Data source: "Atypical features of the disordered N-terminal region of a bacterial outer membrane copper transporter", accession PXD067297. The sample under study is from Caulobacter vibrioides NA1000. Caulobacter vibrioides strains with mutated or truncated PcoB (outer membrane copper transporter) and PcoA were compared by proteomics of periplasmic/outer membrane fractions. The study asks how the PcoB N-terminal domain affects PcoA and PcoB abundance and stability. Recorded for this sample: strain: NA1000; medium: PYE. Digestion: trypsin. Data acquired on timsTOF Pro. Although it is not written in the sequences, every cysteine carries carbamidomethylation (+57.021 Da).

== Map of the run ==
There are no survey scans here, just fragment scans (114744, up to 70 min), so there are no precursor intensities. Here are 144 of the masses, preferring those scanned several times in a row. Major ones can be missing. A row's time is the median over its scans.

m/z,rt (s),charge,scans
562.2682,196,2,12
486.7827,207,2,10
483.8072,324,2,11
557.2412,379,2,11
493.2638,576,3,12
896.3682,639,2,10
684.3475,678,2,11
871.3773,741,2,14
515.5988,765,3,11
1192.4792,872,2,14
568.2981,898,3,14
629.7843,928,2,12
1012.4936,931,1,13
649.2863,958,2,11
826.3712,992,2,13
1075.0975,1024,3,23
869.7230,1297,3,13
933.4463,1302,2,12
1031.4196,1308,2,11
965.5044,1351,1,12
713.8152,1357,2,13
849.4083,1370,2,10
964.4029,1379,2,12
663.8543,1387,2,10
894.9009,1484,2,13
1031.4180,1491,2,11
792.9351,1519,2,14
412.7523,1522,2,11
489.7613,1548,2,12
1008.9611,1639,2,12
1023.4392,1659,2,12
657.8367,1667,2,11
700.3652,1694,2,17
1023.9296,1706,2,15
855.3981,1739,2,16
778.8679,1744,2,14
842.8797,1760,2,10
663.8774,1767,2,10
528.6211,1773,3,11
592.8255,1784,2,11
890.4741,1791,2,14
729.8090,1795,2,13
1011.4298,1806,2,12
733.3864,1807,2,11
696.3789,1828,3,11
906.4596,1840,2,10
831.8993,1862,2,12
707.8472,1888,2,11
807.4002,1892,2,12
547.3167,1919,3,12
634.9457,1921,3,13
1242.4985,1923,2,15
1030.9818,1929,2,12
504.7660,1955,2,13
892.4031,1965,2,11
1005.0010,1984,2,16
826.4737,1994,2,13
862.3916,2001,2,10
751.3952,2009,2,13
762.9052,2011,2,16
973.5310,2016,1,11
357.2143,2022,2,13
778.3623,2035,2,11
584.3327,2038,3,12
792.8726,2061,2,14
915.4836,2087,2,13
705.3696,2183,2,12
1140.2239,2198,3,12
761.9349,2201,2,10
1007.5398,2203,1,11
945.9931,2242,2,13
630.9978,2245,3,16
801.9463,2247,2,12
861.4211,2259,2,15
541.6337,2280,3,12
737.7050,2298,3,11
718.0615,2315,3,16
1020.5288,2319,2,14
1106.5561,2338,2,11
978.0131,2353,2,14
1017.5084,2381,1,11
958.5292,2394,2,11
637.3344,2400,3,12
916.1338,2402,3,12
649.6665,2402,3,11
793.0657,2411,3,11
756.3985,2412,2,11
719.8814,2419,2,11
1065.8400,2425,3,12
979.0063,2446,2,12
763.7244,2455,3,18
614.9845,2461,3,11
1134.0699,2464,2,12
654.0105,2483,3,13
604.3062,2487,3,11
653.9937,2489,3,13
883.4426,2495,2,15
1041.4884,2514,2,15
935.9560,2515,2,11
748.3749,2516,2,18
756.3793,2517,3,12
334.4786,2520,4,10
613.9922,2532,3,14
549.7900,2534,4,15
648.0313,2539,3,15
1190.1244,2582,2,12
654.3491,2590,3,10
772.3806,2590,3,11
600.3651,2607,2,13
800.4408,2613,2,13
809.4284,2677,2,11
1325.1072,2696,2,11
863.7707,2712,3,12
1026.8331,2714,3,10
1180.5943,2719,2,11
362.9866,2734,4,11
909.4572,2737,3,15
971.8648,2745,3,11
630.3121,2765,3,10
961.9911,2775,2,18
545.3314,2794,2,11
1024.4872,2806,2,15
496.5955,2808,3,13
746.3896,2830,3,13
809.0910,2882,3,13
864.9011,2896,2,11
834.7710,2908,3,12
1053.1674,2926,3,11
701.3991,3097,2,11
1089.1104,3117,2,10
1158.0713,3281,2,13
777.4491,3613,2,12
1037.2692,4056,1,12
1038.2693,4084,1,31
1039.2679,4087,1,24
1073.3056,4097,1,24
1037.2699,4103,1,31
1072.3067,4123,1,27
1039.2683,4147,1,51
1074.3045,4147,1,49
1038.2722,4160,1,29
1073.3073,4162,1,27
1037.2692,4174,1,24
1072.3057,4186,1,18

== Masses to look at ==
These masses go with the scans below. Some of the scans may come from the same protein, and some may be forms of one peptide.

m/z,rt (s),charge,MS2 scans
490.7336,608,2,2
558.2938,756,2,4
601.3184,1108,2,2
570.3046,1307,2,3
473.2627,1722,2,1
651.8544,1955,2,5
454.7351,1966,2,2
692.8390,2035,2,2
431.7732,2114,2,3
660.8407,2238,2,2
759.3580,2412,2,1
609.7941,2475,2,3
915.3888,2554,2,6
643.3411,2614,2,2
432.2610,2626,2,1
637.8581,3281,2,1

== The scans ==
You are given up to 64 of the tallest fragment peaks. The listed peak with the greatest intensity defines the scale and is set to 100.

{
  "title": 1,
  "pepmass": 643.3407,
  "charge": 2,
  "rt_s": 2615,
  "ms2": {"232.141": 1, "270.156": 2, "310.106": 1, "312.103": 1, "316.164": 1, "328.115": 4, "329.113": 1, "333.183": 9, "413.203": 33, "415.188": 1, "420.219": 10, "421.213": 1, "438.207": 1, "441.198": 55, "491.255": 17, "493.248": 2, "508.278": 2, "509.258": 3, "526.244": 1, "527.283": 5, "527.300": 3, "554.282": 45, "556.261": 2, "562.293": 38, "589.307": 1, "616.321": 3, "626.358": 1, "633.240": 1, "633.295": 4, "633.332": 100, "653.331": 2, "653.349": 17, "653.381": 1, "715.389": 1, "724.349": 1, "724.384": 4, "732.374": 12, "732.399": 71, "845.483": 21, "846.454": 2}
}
Best hit: (-17.03)-QTDLLVAAASTGR
Probability: 99%
Identified fragments: 232.141 (y2), 310.106 (b3-H2O), 316.164 (y3-NH3), 328.115 (b3), 333.183 (y3), 413.203 (a4), 420.219 (y4), 441.198 (b4), 491.255 (y5), 554.282 (b5), 562.293 (y6), 633.332 (y7), 653.349 (b6), 724.384 (b7), 732.399 (y8), 845.483 (y9)

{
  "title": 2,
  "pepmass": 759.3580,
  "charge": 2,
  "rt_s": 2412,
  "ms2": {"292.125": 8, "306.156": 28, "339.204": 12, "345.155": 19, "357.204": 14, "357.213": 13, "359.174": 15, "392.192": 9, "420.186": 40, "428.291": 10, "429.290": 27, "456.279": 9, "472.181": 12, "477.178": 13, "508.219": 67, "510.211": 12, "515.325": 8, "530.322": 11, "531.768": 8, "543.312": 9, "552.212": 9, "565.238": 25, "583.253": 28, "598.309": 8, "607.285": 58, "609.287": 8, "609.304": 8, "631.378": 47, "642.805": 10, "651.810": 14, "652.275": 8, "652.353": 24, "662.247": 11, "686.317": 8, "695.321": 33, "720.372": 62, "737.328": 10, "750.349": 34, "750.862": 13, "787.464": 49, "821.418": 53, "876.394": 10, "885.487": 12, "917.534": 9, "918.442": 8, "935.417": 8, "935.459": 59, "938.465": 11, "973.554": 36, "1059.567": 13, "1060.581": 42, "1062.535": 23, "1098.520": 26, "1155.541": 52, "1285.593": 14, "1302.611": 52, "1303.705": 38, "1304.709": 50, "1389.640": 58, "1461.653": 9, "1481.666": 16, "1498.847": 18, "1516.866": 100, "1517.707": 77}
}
Best hit: GASFGYNTLVSDMR
Probability: 99%
Identified fragments: 306.156 (y2), 345.155 (b4-H2O), 392.192 (a5), 420.186 (b5), 508.219 (y4), 565.238 (b6-H2O), 583.253 (b6), 607.285 (y5), 642.805 (y11-H2O++), 651.810 (y11++), 686.317 (y12-H2O++), 695.321 (y12++), 720.372 (y6), 750.349 (p-H2O++), 821.418 (y7), 918.442 (y8-NH3), 935.459 (y8), 1098.520 (y9), 1155.541 (y10), 1285.593 (y11-NH3), 1302.611 (y11), 1389.640 (y12), 1517.707 (p)
Looks chimeric with: LVSGVSGQGVTELLR (2+), giving 357.213 (b4), 456.279 (b5), 543.312 (b6), 631.378 (y5), 787.464 (y7)

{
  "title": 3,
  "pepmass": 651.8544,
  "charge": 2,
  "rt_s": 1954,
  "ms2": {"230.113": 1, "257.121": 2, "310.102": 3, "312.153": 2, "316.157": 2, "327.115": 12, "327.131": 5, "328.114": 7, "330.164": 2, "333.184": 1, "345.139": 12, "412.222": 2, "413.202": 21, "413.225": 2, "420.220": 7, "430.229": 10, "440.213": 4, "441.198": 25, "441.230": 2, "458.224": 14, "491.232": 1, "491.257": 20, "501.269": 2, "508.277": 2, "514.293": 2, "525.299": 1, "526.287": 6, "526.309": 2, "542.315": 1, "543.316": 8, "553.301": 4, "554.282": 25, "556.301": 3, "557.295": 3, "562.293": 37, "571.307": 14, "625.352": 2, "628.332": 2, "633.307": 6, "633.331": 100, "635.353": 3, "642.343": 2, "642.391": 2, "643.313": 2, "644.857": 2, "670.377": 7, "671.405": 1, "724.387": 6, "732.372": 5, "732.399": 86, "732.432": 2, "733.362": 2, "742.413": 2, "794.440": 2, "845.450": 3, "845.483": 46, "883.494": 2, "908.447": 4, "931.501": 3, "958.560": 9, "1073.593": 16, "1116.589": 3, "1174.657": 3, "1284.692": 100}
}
Relative to scan 1, this peptide measures about 17.03 Da heavier. The peaks in common include that scan's y3, y4, y5, y6, y7, y8 and y9. Moved by the same mass: that scan's b3 to 345.139, b4 to 458.224, b5 to 571.307, b6 to 670.377.
Best hit: QTDLLVAAASTGR
Probability: 99%
Identified fragments: 230.113 (b2), 312.153 (internal-TDL-H2O), 327.131 (b3-H2O), 328.114 (b3-NH3), 330.164 (internal-TDL), 333.184 (y3), 345.139 (b3), 420.220 (y4), 430.229 (a4), 440.213 (b4-H2O), 441.198 (b4-NH3), 458.224 (b4), 491.257 (y5), 543.316 (a5), 553.301 (b5-H2O), 554.282 (b5-NH3), 562.293 (y6), 571.307 (b5), 633.331 (y7), 670.377 (b6), 724.387 (b7-NH3), 732.399 (y8), 794.440 (b8-H2O), 845.483 (y9), 883.494 (b9), 958.560 (y10), 1073.593 (y11)

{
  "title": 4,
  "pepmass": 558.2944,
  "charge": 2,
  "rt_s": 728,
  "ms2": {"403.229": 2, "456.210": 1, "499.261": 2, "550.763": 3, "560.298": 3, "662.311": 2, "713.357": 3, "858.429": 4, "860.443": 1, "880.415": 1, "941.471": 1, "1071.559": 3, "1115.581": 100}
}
Best hit: TRPVSGDLDR
Probability: 90%
Identified fragments: 403.229 (y3), 499.261 (y9-NH3++), 662.311 (y6), 713.357 (b7), 858.429 (y8), 941.471 (b9), 1115.581 (p)

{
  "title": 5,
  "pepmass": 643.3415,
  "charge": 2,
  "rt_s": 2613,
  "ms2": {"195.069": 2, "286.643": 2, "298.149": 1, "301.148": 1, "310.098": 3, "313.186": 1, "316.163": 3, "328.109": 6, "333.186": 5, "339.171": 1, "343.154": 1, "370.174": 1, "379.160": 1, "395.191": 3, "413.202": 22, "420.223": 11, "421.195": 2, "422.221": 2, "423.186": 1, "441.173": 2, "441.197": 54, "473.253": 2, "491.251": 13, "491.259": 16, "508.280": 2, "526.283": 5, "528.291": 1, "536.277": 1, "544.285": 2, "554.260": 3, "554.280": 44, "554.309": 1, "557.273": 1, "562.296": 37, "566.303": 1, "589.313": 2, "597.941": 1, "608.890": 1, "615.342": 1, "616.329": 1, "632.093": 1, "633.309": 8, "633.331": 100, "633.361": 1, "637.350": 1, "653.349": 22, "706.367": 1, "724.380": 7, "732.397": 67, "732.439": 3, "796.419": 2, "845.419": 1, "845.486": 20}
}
The same precursor as scan 1 and at about the same time. Recurring here: that scan's b7, y3, y4, y5, y6, y7, y8 and y9.
Best hit: (-17.03)-QTDLLVAAASTGR
Probability: 99%
Identified fragments: 301.148 (internal-AAAS), 310.098 (b3-H2O), 313.186 (internal-VAAA), 316.163 (y3-NH3), 328.109 (b3), 333.186 (y3), 413.202 (a4), 420.223 (y4), 423.186 (b4-H2O), 441.197 (b4), 473.253 (y5-H2O), 491.259 (y5), 526.283 (a5), 528.291 (y11-H2O++), 536.277 (b5-H2O), 544.285 (y6-H2O), 554.280 (b5), 562.296 (y6), 633.331 (y7), 653.349 (b6), 706.367 (b7-H2O), 724.380 (b7), 732.397 (y8), 845.486 (y9)

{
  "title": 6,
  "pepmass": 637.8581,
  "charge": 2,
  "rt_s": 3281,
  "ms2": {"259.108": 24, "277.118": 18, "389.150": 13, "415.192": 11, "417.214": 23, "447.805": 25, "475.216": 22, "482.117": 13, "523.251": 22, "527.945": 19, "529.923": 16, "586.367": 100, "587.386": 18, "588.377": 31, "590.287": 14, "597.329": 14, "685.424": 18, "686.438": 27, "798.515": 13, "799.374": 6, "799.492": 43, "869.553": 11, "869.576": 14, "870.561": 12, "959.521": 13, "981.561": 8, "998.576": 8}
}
Best hit: EFEALVANLLR
Probability: 99%
Identified fragments: 259.108 (b2-H2O), 277.118 (b2), 586.367 (y5), 590.287 (b5), 685.424 (y6), 798.515 (y7), 869.553 (y8), 981.561 (y9-NH3)

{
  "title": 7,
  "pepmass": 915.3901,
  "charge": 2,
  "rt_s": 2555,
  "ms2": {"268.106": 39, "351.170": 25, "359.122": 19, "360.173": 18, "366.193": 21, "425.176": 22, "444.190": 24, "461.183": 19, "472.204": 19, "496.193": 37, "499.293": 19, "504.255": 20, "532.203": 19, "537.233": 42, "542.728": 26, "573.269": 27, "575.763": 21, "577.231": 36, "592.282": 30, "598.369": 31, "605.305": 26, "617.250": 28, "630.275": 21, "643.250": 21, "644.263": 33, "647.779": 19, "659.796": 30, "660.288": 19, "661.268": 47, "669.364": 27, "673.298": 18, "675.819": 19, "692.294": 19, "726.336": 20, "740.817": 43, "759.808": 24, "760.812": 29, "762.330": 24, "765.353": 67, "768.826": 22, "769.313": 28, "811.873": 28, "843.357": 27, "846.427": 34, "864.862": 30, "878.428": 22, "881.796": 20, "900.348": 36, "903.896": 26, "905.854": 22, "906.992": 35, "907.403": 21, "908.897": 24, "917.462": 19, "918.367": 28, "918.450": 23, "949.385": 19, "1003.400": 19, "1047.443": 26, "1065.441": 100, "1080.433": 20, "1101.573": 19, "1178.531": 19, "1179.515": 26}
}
Best hit: ETTEAEQEFLDEGGFAG
Probability: 90%
Identified fragments: 351.170 (y4), 359.122 (internal-DEGG), 461.183 (b4), 537.233 (y6), 643.250 (b6-H2O), 661.268 (b6), 765.353 (y8), 900.348 (b8-H2O), 918.367 (b8), 1047.443 (b9-H2O), 1065.441 (b9), 1178.531 (b10)

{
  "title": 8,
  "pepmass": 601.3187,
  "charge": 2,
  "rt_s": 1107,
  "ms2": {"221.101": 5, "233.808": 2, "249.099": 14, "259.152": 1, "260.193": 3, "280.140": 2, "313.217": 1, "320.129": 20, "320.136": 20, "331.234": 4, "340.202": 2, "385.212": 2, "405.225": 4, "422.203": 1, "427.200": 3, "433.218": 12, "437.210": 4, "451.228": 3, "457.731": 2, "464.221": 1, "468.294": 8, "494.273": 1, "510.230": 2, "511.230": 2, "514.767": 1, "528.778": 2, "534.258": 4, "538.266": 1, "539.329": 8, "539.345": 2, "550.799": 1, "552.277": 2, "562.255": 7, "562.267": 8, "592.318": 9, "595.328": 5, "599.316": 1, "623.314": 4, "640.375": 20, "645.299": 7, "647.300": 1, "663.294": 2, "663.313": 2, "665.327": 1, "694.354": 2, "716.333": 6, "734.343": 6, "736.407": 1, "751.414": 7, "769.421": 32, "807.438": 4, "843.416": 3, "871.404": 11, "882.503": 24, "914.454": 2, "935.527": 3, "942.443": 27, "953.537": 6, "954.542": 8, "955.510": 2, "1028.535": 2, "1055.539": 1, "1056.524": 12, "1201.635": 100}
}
Best hit: (-17.03)-QHALETAHALK
Probability: 99%
Identified fragments: 221.101 (a2), 249.099 (b2), 260.193 (y2), 280.140 (internal-AHA), 320.136 (b3), 331.234 (y3), 385.212 (y7++), 405.225 (a4), 427.200 (b8-H2O++), 433.218 (b4), 451.228 (internal-HALE), 468.294 (y4), 539.329 (y5), 562.267 (b5), 592.318 (p-H2O++), 640.375 (y6), 645.299 (b6-H2O), 663.313 (b6), 716.333 (b7-H2O), 734.343 (b7), 751.414 (y7-H2O), 769.421 (y7), 871.404 (b8), 882.503 (y8), 935.527 (y9-H2O), 942.443 (b9), 953.537 (y9), 1055.539 (b10), 1201.635 (p)

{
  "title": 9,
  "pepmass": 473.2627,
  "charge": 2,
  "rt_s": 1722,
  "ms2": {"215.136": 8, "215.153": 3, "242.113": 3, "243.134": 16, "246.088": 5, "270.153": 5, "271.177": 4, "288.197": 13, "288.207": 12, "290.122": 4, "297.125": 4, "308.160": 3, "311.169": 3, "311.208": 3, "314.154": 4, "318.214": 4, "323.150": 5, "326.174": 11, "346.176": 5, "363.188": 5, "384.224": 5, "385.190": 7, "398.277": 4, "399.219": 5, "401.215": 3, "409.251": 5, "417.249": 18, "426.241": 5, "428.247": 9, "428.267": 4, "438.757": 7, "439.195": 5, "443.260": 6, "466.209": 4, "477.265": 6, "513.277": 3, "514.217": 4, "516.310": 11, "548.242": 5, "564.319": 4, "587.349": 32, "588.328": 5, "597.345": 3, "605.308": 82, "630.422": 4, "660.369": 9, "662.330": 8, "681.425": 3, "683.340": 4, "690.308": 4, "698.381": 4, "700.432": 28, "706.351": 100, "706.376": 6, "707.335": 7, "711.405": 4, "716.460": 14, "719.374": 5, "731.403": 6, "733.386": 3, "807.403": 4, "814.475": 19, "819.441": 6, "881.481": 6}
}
Best hit: MNLAAQLGK
Probability: 99%
Identified fragments: 246.088 (b2), 428.247 (y4-NH3), 516.310 (y5), 587.349 (y6), 700.432 (y7), 814.475 (y8)

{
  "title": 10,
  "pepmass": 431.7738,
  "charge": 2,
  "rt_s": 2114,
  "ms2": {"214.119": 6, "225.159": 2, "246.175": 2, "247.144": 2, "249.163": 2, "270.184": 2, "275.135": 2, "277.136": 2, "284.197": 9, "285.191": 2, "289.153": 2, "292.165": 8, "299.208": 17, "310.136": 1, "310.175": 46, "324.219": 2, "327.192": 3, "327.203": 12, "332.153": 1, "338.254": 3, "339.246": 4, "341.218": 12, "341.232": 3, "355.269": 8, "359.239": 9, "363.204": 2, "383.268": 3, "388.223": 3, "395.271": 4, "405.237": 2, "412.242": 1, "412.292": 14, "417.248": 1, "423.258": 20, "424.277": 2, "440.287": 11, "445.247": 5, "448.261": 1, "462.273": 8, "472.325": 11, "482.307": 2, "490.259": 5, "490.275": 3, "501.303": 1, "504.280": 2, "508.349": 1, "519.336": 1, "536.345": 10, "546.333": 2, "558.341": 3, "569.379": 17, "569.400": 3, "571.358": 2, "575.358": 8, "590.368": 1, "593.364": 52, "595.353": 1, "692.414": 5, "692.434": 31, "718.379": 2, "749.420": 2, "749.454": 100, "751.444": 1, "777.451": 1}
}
Best hit: LGVGLIYK
Probability: 99%
Identified fragments: 214.119 (internal-GVG), 270.184 (b3), 284.197 (internal-GLI), 292.165 (y2-H2O), 299.208 (a4), 310.175 (y2), 327.203 (b4), 383.268 (internal-VGLI), 412.292 (a5), 423.258 (y3), 440.287 (b5), 536.345 (y4), 593.364 (y5), 692.434 (y6), 749.454 (y7)

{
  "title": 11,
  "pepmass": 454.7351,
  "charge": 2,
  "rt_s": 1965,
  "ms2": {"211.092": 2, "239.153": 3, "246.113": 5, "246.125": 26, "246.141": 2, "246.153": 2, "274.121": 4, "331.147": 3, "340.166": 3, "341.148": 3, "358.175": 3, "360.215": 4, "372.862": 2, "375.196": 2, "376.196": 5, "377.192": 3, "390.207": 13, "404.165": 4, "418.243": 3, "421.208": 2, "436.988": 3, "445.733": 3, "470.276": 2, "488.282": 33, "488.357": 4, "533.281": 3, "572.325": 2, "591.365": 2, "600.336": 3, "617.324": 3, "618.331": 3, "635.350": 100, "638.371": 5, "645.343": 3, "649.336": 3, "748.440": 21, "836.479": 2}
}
Best hit: CLFLEAR
Probability: 99%
Identified fragments: 246.125 (a2), 246.153 (y2), 274.121 (b2), 358.175 (y3-NH3), 375.196 (y3), 445.733 (p-H2O++), 470.276 (y4-H2O), 488.282 (y4), 618.331 (y5-NH3), 635.350 (y5), 748.440 (y6)

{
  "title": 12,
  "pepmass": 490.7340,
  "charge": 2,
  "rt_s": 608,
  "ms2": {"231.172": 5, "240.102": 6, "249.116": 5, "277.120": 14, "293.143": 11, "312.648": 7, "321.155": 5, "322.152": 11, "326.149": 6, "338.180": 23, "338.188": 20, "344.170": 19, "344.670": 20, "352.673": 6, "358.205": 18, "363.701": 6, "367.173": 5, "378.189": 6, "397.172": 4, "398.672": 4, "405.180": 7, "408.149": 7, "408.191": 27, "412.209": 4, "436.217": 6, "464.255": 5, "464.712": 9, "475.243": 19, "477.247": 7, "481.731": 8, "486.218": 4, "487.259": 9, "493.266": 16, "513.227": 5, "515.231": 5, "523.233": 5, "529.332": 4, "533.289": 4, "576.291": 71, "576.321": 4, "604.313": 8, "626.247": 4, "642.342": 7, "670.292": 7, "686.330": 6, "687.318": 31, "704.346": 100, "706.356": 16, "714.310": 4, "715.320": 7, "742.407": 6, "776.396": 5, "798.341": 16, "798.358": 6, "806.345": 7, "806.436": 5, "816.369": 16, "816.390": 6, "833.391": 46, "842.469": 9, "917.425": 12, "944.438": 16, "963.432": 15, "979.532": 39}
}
Best hit: FEQTHYR
Probability: 99%
Identified fragments: 277.120 (b2), 321.155 (y2-NH3), 338.180 (y2), 344.170 (y5-NH3++), 352.673 (y5++), 367.173 (internal-QTH), 405.180 (b3), 408.191 (y6-H2O++), 475.243 (y3), 481.731 (p-H2O++), 576.291 (y4), 626.247 (b5-NH3), 686.330 (y5-H2O), 687.318 (y5-NH3), 704.346 (y5), 806.345 (b6), 816.369 (y6-NH3), 833.391 (y6)

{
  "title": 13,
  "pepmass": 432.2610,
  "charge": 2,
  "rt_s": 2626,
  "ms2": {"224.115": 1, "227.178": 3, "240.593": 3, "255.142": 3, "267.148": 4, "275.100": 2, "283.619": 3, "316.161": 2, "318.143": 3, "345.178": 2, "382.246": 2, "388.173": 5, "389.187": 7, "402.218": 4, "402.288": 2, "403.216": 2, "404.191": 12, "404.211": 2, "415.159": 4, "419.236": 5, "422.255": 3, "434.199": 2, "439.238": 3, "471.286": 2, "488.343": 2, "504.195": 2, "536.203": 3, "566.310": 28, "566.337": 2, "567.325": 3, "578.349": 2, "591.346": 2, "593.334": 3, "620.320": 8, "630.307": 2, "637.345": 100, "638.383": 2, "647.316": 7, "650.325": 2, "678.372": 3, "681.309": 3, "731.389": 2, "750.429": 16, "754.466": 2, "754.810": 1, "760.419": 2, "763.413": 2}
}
Best hit: LLAFFPR
Probability: 98%
Identified fragments: 227.178 (b2), 255.142 (y2-NH3), 402.218 (y3-NH3), 419.236 (y3), 566.310 (y4), 620.320 (y5-NH3), 637.345 (y5), 750.429 (y6)

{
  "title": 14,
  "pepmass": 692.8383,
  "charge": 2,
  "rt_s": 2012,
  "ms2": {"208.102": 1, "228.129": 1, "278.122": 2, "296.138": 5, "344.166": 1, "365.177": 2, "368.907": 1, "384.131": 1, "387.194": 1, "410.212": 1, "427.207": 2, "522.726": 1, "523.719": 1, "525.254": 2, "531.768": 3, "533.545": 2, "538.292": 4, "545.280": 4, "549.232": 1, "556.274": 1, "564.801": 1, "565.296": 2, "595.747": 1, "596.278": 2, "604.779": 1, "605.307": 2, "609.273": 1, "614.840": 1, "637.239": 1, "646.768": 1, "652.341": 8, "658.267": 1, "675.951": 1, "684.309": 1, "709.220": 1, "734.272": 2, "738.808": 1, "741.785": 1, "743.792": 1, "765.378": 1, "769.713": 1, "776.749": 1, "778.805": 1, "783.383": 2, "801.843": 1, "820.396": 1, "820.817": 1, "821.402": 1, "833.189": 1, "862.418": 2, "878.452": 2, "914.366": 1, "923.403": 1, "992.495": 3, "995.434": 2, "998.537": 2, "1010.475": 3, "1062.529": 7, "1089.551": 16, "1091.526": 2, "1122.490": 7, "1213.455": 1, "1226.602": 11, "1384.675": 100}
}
Best hit: SAHPNDVVGFWR
Probability: 70%
Not ruled out: anything else [30%]
Identified fragments: 278.122 (b3-H2O), 296.138 (b3), 545.280 (y9++), 565.296 (y4), 820.396 (b8), 878.452 (y7), 992.495 (y8), 1089.551 (y9), 1226.602 (y10), 1384.675 (p)

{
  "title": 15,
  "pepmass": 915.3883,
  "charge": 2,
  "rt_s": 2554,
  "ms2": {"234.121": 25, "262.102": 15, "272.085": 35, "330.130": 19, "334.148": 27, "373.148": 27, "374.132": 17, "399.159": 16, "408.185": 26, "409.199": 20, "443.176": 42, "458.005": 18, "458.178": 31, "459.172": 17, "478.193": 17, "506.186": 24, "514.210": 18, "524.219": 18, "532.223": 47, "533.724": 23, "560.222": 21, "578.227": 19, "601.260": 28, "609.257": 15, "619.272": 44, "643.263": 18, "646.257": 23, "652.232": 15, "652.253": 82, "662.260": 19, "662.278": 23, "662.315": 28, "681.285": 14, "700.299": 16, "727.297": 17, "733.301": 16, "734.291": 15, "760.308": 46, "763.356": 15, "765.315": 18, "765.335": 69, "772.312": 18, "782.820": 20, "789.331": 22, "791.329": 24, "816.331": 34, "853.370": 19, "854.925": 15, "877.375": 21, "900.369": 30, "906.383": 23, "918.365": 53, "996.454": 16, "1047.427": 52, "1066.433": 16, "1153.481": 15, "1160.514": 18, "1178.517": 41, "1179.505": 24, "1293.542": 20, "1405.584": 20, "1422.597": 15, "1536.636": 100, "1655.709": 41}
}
The same precursor as scan 7 and at about the same time. Recurring here: scan 7's b8, b10 and y8.
Best hit: ETTEAEQEFLDEGGFAG
Probability: 99%
Identified fragments: 330.130 (internal-EAE), 408.185 (y5), 443.176 (b4-H2O), 514.210 (b5-H2O), 532.223 (b5), 643.263 (b6-H2O), 652.253 (y7), 765.335 (y8), 789.331 (b7), 900.369 (b8-H2O), 906.383 (p-H2O++), 918.365 (b8), 1047.427 (b9-H2O), 1160.514 (b10-H2O), 1178.517 (b10), 1293.542 (b11), 1405.584 (b12-NH3), 1422.597 (b12), 1536.636 (b14)

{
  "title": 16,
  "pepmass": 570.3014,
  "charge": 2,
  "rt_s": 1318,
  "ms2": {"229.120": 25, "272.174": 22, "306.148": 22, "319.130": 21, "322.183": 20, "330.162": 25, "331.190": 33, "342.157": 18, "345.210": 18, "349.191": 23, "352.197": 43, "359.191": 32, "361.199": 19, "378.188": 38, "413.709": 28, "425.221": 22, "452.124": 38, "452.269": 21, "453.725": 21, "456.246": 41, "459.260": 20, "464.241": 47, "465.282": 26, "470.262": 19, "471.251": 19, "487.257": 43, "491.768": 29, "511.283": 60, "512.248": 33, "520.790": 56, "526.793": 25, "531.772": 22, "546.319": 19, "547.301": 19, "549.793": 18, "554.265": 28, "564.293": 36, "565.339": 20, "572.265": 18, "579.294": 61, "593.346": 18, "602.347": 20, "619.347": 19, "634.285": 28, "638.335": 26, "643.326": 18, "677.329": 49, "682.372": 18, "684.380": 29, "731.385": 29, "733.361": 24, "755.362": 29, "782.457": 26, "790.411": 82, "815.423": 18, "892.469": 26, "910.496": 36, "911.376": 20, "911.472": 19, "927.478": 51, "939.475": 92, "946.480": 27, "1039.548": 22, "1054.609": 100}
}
Best hit: unassigned

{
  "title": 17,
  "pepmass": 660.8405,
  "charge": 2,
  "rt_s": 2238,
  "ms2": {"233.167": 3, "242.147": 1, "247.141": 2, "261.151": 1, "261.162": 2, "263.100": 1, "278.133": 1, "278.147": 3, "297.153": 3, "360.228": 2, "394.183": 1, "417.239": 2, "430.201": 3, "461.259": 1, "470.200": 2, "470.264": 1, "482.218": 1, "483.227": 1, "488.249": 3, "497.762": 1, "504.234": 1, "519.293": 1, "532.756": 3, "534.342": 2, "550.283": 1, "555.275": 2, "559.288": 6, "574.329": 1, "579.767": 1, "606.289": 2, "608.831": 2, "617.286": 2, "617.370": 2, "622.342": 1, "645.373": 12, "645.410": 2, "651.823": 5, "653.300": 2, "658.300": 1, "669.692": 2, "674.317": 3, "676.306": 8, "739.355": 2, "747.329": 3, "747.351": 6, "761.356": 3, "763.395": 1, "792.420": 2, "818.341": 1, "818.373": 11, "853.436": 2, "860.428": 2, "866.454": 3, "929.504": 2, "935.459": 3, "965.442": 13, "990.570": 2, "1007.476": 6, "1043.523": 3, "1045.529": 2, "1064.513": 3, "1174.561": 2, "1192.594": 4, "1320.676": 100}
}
Best hit: KGQFLAPWDMK
Probability: 99%
Identified fragments: 278.147 (y2), 297.153 (b3-NH3), 461.259 (b4), 574.329 (b5), 617.370 (a6), 645.373 (b6), 651.823 (p-H2O++), 658.300 (y5-H2O), 676.306 (y5), 747.351 (y6), 860.428 (y7), 1007.476 (y8), 1043.523 (b9), 1174.561 (b10), 1192.594 (y10), 1320.676 (p)

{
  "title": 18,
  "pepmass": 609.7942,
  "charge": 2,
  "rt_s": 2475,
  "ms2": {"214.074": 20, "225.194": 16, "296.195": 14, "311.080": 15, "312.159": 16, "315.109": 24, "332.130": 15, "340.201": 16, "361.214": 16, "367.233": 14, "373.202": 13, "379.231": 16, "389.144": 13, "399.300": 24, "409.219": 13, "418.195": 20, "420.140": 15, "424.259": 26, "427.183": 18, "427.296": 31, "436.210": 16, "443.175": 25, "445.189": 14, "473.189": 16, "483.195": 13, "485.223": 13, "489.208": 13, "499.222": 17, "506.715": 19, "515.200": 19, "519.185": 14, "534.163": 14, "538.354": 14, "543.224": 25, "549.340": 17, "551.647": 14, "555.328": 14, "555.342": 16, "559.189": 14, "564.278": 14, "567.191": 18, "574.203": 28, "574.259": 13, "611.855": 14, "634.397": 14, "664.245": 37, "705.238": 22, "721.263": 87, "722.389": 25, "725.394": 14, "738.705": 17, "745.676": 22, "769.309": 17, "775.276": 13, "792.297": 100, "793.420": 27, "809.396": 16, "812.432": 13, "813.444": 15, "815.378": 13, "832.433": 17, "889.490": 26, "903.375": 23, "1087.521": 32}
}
Best hit: LSIIAGPCQME
Probability: 99%
Identified fragments: 296.195 (b3-H2O), 389.144 (y3-H2O), 420.140 (internal-CQM), 427.296 (b4), 555.342 (b6), 567.191 (y4), 634.397 (b7-H2O), 664.245 (y5), 721.263 (y6), 775.276 (y7-NH3), 792.297 (y7), 812.432 (b8)

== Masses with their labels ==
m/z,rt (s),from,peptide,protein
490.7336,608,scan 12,FEQTHYR,DUF924 domain-containing protein (A0A0H3CA39)
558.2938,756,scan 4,TRPVSGDLDR,parE3
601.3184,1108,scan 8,(-17.03)-QHALETAHALK,kdsA
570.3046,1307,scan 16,no label,-
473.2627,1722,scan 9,MNLAAQLGK,parE3
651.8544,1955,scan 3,QTDLLVAAASTGR,kdsA
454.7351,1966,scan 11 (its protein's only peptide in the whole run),CLFLEAR,Uncharacterized protein (A0A0H3IFM9) (rests on one peptide)
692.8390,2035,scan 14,SAHPNDVVGFWR (uncertain),"DUF924 domain-containing protein (A0A0H3CA39), if the peptide is right"
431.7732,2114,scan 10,LGVGLIYK,kdsA
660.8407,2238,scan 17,KGQFLAPWDMK,kdsA
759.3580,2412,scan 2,GASFGYNTLVSDMR,kdsA
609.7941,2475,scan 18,LSIIAGPCQME,kdsA
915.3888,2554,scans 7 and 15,ETTEAEQEFLDEGGFAG,DUF924 domain-containing protein (A0A0H3CA39)
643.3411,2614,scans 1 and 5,(-17.03)-QTDLLVAAASTGR,kdsA
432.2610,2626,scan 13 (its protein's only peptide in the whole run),LLAFFPR,Pycsar effector protein domain-containing protein (A0A0H3CBI7) (rests on one peptide)
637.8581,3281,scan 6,EFEALVANLLR,kdsA

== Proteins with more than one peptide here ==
- Scans 1, 2, 3, 5, 6, 8, 10, 17 and 18: 7 peptides of 2-dehydro-3-deoxyphosphooctonate aldolase (kdsA, B8H5A9). These scans cover residues 31-41, 44-54, 60-67, 133-145, 151-161, 181-194 and 269-279 of its 287 residues.
- Scans 4 and 9: 2 peptides of Toxin ParE3 (parE3, Q9A4S4). These scans cover residues 7-16 and 90-98 of its 100 residues.
- Scans 7, 12 and 15: 2 peptides of DUF924 domain-containing protein (CCNA_02206, A0A0H3CA39). These scans cover residues 36-42 and 171-187 of its 187 residues. Scan 14 may belong here too.